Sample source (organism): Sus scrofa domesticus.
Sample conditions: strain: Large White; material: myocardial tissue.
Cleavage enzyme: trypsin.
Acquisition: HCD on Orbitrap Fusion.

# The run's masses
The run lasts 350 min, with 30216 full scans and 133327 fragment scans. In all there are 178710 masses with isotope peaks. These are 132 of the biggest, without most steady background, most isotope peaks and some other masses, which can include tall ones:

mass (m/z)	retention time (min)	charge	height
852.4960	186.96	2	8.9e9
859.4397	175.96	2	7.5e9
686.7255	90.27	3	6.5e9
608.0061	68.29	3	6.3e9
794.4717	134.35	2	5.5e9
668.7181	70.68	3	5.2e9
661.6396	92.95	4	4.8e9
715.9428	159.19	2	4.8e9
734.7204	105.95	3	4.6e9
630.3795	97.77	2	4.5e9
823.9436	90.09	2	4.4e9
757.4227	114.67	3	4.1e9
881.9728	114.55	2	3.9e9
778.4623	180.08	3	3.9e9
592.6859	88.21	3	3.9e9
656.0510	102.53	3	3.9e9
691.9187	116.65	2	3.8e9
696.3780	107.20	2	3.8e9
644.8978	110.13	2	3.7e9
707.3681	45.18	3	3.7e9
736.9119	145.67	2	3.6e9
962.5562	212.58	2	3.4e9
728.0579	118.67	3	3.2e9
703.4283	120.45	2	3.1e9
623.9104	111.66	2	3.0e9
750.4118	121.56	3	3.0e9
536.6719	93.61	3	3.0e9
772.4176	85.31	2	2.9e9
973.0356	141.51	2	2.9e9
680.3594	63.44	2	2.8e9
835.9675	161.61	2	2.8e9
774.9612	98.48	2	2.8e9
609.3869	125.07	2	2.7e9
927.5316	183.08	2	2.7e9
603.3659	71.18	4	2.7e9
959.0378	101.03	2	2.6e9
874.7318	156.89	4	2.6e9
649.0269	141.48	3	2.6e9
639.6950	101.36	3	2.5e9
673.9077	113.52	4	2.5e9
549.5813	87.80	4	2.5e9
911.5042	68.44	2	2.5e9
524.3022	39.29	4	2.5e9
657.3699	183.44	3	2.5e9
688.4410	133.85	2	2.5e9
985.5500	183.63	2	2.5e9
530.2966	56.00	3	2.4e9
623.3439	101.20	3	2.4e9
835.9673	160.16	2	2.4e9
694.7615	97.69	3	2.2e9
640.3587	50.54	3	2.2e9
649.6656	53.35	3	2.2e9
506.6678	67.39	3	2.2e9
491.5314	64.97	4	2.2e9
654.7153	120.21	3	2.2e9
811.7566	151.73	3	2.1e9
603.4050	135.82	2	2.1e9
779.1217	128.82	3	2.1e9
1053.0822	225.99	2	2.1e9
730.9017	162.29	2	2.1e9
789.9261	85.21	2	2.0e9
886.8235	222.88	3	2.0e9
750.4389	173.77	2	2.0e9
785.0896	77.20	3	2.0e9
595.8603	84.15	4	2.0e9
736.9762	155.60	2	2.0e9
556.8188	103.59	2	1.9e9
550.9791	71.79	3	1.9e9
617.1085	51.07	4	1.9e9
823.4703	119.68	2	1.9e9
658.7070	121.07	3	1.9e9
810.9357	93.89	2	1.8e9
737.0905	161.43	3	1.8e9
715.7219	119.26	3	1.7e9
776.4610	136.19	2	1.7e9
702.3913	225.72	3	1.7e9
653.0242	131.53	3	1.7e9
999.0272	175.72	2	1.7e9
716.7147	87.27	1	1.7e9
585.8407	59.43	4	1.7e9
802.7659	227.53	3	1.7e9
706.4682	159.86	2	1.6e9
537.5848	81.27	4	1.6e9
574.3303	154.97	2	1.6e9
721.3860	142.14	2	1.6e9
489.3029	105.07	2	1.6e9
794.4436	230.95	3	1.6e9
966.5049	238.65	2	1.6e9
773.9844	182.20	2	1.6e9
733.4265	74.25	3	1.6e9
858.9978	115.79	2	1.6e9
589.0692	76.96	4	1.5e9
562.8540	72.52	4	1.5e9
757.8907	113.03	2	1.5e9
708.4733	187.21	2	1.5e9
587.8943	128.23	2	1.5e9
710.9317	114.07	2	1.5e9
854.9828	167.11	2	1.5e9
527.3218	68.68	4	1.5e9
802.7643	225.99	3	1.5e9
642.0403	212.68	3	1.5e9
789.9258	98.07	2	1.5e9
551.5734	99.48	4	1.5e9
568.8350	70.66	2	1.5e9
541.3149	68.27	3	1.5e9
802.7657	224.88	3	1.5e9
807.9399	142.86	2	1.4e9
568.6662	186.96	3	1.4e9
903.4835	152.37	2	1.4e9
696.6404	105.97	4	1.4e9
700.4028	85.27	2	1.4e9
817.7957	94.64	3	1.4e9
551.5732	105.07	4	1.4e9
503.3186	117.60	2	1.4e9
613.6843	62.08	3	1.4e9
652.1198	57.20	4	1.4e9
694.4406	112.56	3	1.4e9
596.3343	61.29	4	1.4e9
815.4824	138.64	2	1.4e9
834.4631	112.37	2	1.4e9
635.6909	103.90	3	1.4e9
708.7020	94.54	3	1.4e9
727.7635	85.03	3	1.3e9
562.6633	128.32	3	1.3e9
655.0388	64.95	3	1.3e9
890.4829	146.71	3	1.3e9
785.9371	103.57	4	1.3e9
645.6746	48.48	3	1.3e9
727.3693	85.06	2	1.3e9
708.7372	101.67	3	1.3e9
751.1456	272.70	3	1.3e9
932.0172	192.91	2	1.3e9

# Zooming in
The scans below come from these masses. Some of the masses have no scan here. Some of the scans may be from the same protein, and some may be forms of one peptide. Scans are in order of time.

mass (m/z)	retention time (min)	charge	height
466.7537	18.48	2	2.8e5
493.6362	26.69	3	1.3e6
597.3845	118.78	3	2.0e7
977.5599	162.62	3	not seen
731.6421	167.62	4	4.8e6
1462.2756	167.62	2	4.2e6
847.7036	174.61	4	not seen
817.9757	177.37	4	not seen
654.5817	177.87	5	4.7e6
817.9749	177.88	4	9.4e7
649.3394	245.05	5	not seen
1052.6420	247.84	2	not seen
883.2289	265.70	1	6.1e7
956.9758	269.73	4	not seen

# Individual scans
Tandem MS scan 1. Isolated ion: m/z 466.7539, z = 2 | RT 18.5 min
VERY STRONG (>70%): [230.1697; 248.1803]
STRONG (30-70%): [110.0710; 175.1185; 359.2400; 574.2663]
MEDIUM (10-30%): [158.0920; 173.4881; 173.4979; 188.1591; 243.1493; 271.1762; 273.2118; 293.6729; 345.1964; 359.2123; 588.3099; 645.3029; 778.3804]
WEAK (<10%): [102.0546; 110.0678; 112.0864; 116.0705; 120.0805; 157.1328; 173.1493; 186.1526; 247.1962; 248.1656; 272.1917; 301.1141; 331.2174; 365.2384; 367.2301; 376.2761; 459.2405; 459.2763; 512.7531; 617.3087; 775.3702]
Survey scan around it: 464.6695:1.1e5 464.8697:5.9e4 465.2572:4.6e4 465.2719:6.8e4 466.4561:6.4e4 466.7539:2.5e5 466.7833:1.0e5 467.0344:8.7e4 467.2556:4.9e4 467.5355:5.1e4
Peak annotations: 112.0864 is imm(R-NH3), 158.0920 is y1-NH3, 175.1185 is y1, 230.1697 is whole tag, 271.1762 is y2-NH3, 301.1141 is int GDGA, 345.1964 is b1, 359.2400 is y3, 574.2663 is b4, 588.3099 is y6, 617.3087 is a5, 645.3029 is b5
Best match: [+229.1629]-DGDGALR
Confidence: unlikely
Not ruled out: [+229.1629]-DGGDALR (unlikely)
The peaks leave doubt about the order of one residue pair.
Source protein: Stabilizer of axonemal microtubules 2 (SAXO2, A0A8D1U7H8), if the peptide is right

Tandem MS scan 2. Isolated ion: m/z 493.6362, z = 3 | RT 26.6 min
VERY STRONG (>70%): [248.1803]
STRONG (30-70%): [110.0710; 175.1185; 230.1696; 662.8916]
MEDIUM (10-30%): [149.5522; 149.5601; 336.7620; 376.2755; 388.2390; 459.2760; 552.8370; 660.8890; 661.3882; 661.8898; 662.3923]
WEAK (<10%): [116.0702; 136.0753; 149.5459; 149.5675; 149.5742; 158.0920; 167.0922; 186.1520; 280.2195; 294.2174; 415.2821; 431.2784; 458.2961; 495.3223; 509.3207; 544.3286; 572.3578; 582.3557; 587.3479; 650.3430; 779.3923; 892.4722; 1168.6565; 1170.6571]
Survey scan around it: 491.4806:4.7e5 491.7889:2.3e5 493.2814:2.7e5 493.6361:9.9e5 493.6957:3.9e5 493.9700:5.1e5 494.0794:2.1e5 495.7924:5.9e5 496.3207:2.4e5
Peak annotations: 158.0920 is y1-NH3, 175.1185 is y1, 230.1696 is whole tag, 294.2174 is b1++, 415.2821 is b3++, 509.3207 is b5++, 544.3286 is b6-NH3++, 552.8370 is b6++, 587.3479 is b7-H2O++, 650.3430 is y6, 779.3923 is y7, 892.4722 is y8
Best match: [+229.1629]-K[+229.1629]IESTSSLR
Confidence: confident
Not ruled out: n/a
Source protein: Ig-like domain-containing protein (A0A5G2QM05)

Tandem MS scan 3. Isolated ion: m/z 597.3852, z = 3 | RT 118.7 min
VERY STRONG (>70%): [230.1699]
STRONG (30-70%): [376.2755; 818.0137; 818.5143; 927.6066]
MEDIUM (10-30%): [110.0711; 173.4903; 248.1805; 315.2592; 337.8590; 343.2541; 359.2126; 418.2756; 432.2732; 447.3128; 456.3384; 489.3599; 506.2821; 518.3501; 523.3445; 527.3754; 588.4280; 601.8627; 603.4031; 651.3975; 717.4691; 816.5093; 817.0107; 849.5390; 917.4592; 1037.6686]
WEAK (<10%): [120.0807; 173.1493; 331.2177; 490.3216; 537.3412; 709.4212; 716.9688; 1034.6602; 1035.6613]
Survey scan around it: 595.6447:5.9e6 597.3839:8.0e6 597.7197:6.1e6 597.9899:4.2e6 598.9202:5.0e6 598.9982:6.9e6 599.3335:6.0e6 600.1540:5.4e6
Peak annotations: 120.0807 is imm(F), 230.1699 is whole tag, 331.2177 is a1, 359.2126 is b1, 376.2755 is y1, 432.2732 is b3++, 489.3599 is y2, 506.2821 is b2, 537.3412 is b5++, 588.4280 is y3, 601.8627 is b6++, 651.3975 is b7++, 717.4691 is y4, 927.6066 is y6
Best match: [+229.1629]-EFK[+229.1629]PIEVLK[+229.1629]
Confidence: confident
Not ruled out: n/a
Source protein: Ig-like domain-containing protein (A0A5G2QM05)

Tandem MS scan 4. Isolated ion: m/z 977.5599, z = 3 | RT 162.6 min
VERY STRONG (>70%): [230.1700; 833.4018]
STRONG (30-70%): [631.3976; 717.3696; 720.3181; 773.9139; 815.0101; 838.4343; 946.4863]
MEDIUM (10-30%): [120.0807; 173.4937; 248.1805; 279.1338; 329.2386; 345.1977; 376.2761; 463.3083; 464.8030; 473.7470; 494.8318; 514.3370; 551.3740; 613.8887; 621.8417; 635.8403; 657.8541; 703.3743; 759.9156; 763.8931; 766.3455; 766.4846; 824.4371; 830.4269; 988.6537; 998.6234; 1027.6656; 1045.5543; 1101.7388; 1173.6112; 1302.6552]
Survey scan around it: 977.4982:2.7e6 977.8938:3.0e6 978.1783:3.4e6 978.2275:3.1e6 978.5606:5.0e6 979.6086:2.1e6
Peak annotations: 120.0807 is imm(F), 230.1700 is whole tag, 345.1977 is b1, 376.2761 is y1, 463.3083 is y2, 494.8318 is y5++, 551.3740 is y6++, 631.3976 is y4, 720.3181 is b5, 766.4846 is y10++, 815.0101 is y11++, 833.4018 is b6, 946.4863 is b7, 988.6537 is y5, 1045.5543 is b8, 1101.7388 is y6, 1173.6112 is b9, 1302.6552 is b10
Best match: [+229.1629]-DC[+57.0215]SGALIVQEPPSFVIK[+229.1629]PASK[+229.1629]
Confidence: confident
Not ruled out: n/a
Source protein: Ig-like domain-containing protein (A0A5G2QM05)

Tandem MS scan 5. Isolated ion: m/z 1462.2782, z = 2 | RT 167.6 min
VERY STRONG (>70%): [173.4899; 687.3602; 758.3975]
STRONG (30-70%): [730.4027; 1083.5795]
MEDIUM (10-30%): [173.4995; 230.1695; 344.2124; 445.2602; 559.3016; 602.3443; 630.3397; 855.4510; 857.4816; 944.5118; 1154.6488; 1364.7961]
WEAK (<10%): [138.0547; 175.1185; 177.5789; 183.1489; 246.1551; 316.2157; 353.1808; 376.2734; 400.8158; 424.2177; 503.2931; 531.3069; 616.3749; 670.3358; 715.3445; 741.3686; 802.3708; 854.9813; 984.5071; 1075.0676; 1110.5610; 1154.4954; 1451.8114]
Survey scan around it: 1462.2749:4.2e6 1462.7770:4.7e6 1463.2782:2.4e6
Peak annotations: 175.1185 is y1, 230.1695 is whole tag, 246.1551 is y2, 316.2157 is a1, 344.2124 is b1, 353.1808 is int PPGT, 424.2177 is int PPGTA, 445.2602 is b2, 503.2931 is y5, 531.3069 is a3, 559.3016 is b3, 602.3443 is a4, 616.3749 is y6, 630.3397 is b4, 670.3358 is b5-NH3, 687.3602 is b5, 730.4027 is a6, 741.3686 is b6-NH3, 758.3975 is b6, 855.4510 is b7, 857.4816 is y9, 944.5118 is y10, 1075.0676 is y22-NH3++, 1083.5795 is y22++, 1110.5610 is b10, 1154.6488 is y12, 1364.7961 is y14, 1451.8114 is y15
Best match: [+229.1629]-NTNAGAPPGTAYQSPLPLSPGSLSAVAR
Confidence: confident
Not ruled out: n/a
Source protein: 2-oxoglutarate dehydrogenase complex component E1 (OGDH, A0A286ZV48)

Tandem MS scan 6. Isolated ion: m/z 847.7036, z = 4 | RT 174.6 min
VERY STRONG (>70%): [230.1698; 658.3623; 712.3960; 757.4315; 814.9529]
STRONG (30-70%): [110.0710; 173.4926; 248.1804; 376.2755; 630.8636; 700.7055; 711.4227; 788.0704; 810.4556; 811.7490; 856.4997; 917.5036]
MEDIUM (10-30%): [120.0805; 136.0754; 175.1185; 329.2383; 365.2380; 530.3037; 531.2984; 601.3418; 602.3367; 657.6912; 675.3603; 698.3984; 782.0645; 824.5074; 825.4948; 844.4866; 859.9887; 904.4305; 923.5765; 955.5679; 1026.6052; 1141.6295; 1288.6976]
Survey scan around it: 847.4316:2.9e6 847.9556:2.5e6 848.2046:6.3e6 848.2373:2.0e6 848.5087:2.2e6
Peak annotations: 120.0805 is imm(F), 230.1698 is whole tag, 329.2383 is b1, 376.2755 is y1, 530.3037 is b3, 757.4315 is b6, 810.4556 is b7-H2O, 1026.6052 is y14++, 1141.6295 is y16-NH3++
Best match: [+229.1629]-VSNVAGAMEC[+57.0215]SADLFVK[+229.1629]EPATFVEK[+229.1629] picked at isotope +1
Confidence: unlikely
Not ruled out: n/a
Source protein: Ig-like domain-containing protein (A0A5G2QM05), if the peptide is right

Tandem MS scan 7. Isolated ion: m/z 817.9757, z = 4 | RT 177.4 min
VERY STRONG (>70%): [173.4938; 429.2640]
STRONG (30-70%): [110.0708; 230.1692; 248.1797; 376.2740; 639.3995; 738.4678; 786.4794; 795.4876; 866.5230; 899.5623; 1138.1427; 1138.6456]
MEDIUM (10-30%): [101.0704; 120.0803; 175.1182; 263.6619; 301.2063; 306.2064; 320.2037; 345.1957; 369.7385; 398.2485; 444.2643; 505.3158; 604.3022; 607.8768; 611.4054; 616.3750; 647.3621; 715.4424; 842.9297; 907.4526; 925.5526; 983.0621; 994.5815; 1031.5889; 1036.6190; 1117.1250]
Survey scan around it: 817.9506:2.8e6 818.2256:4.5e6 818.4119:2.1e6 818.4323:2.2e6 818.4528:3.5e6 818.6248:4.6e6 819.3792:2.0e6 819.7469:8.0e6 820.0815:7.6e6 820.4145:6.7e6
Peak annotations: 101.0704 is imm(Q), 110.0708 is imm(H), 175.1182 is y1, 230.1692 is whole tag, 301.2063 is b1, 429.2640 is b2, 611.4054 is a4, 616.3750 is y5, 639.3995 is b4, 715.4424 is y6, 738.4678 is b5, 786.4794 is y7, 795.4876 is b6, 866.5230 is b7, 899.5623 is y8, 925.5526 is y14++, 983.0621 is y15++, 994.5815 is b8, 1036.6190 is y9, 1117.1250 is b17++, 1138.1427 is y18++, 1138.6456 is y18++ iso1
Best match: [+229.1629]-AQPLVGAQPNVDK[+229.1629]LVEDHLAVQSLIR
Confidence: confident
Not ruled out: n/a
Source protein: 2-oxoglutarate dehydrogenase complex component E1 (OGDH, A0A286ZV48)

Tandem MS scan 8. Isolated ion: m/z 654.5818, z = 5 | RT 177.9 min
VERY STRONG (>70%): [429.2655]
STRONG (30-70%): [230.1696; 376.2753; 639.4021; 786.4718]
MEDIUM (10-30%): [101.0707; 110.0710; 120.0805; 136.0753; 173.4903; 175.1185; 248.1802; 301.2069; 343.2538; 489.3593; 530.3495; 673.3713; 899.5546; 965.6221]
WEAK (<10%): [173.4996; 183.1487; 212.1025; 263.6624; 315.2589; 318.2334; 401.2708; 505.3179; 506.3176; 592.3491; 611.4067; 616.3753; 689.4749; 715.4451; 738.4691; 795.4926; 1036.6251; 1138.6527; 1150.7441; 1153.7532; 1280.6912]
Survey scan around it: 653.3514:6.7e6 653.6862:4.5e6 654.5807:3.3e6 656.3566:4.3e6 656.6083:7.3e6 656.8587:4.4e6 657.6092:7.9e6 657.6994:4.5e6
Same neutral mass as scan 7, in a different charge state. Recurring here: that scan's b2, b4, b5, b6, y1, y5, y6 and y9.
Peak annotations: 101.0707 is imm(Q), 110.0710 is imm(H), 175.1185 is y1, 212.1025 is int PN, 230.1696 is whole tag, 301.2069 is b1, 401.2708 is a2, 429.2655 is b2, 611.4067 is a4, 616.3753 is y5, 639.4021 is b4, 715.4451 is y6, 738.4691 is b5, 795.4926 is b6, 1036.6251 is y9, 1280.6912 is y11
Best match: [+229.1629]-AQPLVGAQPNVDK[+229.1629]LVEDHLAVQSLIR
Confidence: probable
Not ruled out: n/a
Source protein: 2-oxoglutarate dehydrogenase complex component E1 (OGDH, A0A286ZV48)

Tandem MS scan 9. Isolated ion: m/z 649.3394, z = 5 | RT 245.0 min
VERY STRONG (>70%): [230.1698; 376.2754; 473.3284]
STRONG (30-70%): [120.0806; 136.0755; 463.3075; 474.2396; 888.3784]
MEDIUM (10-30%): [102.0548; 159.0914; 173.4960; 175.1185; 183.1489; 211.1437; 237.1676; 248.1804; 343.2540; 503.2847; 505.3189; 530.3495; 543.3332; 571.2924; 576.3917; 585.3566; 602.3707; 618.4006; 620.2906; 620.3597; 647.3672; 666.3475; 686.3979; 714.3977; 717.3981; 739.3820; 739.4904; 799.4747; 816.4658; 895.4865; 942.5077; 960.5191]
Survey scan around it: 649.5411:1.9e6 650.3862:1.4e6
Peak annotations: none
Best match: unassigned

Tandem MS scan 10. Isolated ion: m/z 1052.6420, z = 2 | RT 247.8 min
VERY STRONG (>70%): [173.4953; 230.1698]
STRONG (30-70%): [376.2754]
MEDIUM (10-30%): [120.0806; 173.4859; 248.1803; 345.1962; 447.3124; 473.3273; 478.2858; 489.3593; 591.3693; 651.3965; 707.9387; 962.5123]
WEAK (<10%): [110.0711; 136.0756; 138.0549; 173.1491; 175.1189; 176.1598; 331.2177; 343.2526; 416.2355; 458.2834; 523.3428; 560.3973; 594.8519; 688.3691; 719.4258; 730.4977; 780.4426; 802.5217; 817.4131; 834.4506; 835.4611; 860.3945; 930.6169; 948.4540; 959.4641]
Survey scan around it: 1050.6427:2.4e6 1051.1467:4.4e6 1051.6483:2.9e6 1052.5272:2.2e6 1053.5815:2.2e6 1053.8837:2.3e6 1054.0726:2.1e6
Peak annotations: 120.0806 is imm(F), 230.1698 is whole tag, 331.2177 is b1, 376.2754 is y1, 478.2858 is b2, 489.3593 is y2, 591.3693 is b3, 719.4258 is b4, 730.4977 is y4, 834.4506 is b5, 835.4611 is b5 iso1, 930.6169 is y6, 962.5123 is b6
Best match: [+229.1629]-TFIQDQLVSLQILK[+229.1629]
Confidence: confident
Not ruled out: n/a
Source protein: Ig-like domain-containing protein (A0A5G2QM05)

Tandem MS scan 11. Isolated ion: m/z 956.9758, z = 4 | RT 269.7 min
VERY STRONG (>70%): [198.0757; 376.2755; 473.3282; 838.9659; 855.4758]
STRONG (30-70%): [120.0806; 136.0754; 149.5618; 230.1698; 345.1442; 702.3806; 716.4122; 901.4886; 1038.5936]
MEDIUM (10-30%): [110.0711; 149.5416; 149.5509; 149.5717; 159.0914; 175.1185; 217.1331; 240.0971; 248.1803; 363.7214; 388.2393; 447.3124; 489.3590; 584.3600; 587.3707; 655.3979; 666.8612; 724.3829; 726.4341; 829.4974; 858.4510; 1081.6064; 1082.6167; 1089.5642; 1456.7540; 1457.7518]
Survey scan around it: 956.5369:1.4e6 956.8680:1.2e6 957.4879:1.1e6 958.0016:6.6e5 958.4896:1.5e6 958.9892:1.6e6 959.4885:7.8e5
Peak annotations: 120.0806 is imm(F), 136.0754 is imm(Y), 159.0914 is imm(W), 230.1698 is whole tag, 376.2755 is y1, 388.2393 is b2, 473.3282 is y2, 584.3600 is b4, 587.3707 is y3, 655.3979 is b5, 716.4122 is y4, 726.4341 is b6, 829.4974 is y5, 855.4758 is b7
Best match: [+229.1629]-SAPVAAEPFLSGTSSNYVEEM[+15.9949]YYAWLENPK[+229.1629]
Confidence: likely
Not ruled out: [+229.1629]-SAPVAAEP[+15.9949]FLSGTSSNYVEEMYYAWLENPK[+229.1629] (unlikely)
The peaks do not settle the modification site.
Source protein: 2-oxoglutarate dehydrogenase complex component E1 (OGDH, A0A286ZV48)

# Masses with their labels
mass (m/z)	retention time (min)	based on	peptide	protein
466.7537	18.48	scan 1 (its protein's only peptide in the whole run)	[+229.1629]-DGDGALR (only a guess)	SAXO2, if the peptide is right (rests on one peptide)
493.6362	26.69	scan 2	[+229.1629]-K[+229.1629]IESTSSLR	Ig-like domain-containing protein (A0A5G2QM05)
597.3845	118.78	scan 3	[+229.1629]-EFK[+229.1629]PIEVLK[+229.1629]	Ig-like domain-containing protein (A0A5G2QM05)
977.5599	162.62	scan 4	[+229.1629]-DC[+57.0215]SGALIVQEPPSFVIK[+229.1629]PASK[+229.1629]	Ig-like domain-containing protein (A0A5G2QM05)
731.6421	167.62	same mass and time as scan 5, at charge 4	[+229.1629]-NTNAGAPPGTAYQSPLPLSPGSLSAVAR	OGDH
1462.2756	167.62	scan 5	[+229.1629]-NTNAGAPPGTAYQSPLPLSPGSLSAVAR	OGDH
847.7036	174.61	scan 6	[+229.1629]-VSNVAGAMEC[+57.0215]SADLFVK[+229.1629]EPATFVEK[+229.1629] picked at isotope +1 (only a guess)	Ig-like domain-containing protein (A0A5G2QM05), if the peptide is right
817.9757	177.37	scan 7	[+229.1629]-AQPLVGAQPNVDK[+229.1629]LVEDHLAVQSLIR	OGDH
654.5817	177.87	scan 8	[+229.1629]-AQPLVGAQPNVDK[+229.1629]LVEDHLAVQSLIR	OGDH
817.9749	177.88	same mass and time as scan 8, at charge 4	[+229.1629]-AQPLVGAQPNVDK[+229.1629]LVEDHLAVQSLIR	OGDH
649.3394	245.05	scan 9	unlabelled	-
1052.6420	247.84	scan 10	[+229.1629]-TFIQDQLVSLQILK[+229.1629]	Ig-like domain-containing protein (A0A5G2QM05)
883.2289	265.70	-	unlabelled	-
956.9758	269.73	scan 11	[+229.1629]-SAPVAAEPFLSGTSSNYVEEM[+15.9949]YYAWLENPK[+229.1629] (site uncertain)	OGDH

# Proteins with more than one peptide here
- Scans 2, 3, 4 and 10: 4 peptides of Ig-like domain-containing protein (A0A5G2QM05). These scans cover residues 154-174, 357-365, 400-413 and 450-458 of its 545 residues. Scan 6 may belong here too.
- Scans 5, 7, 8 and 11: 3 peptides of 2-oxoglutarate dehydrogenase complex component E1 (OGDH, A0A286ZV48). These scans cover residues 41-70 and 82-135 of its 980 residues.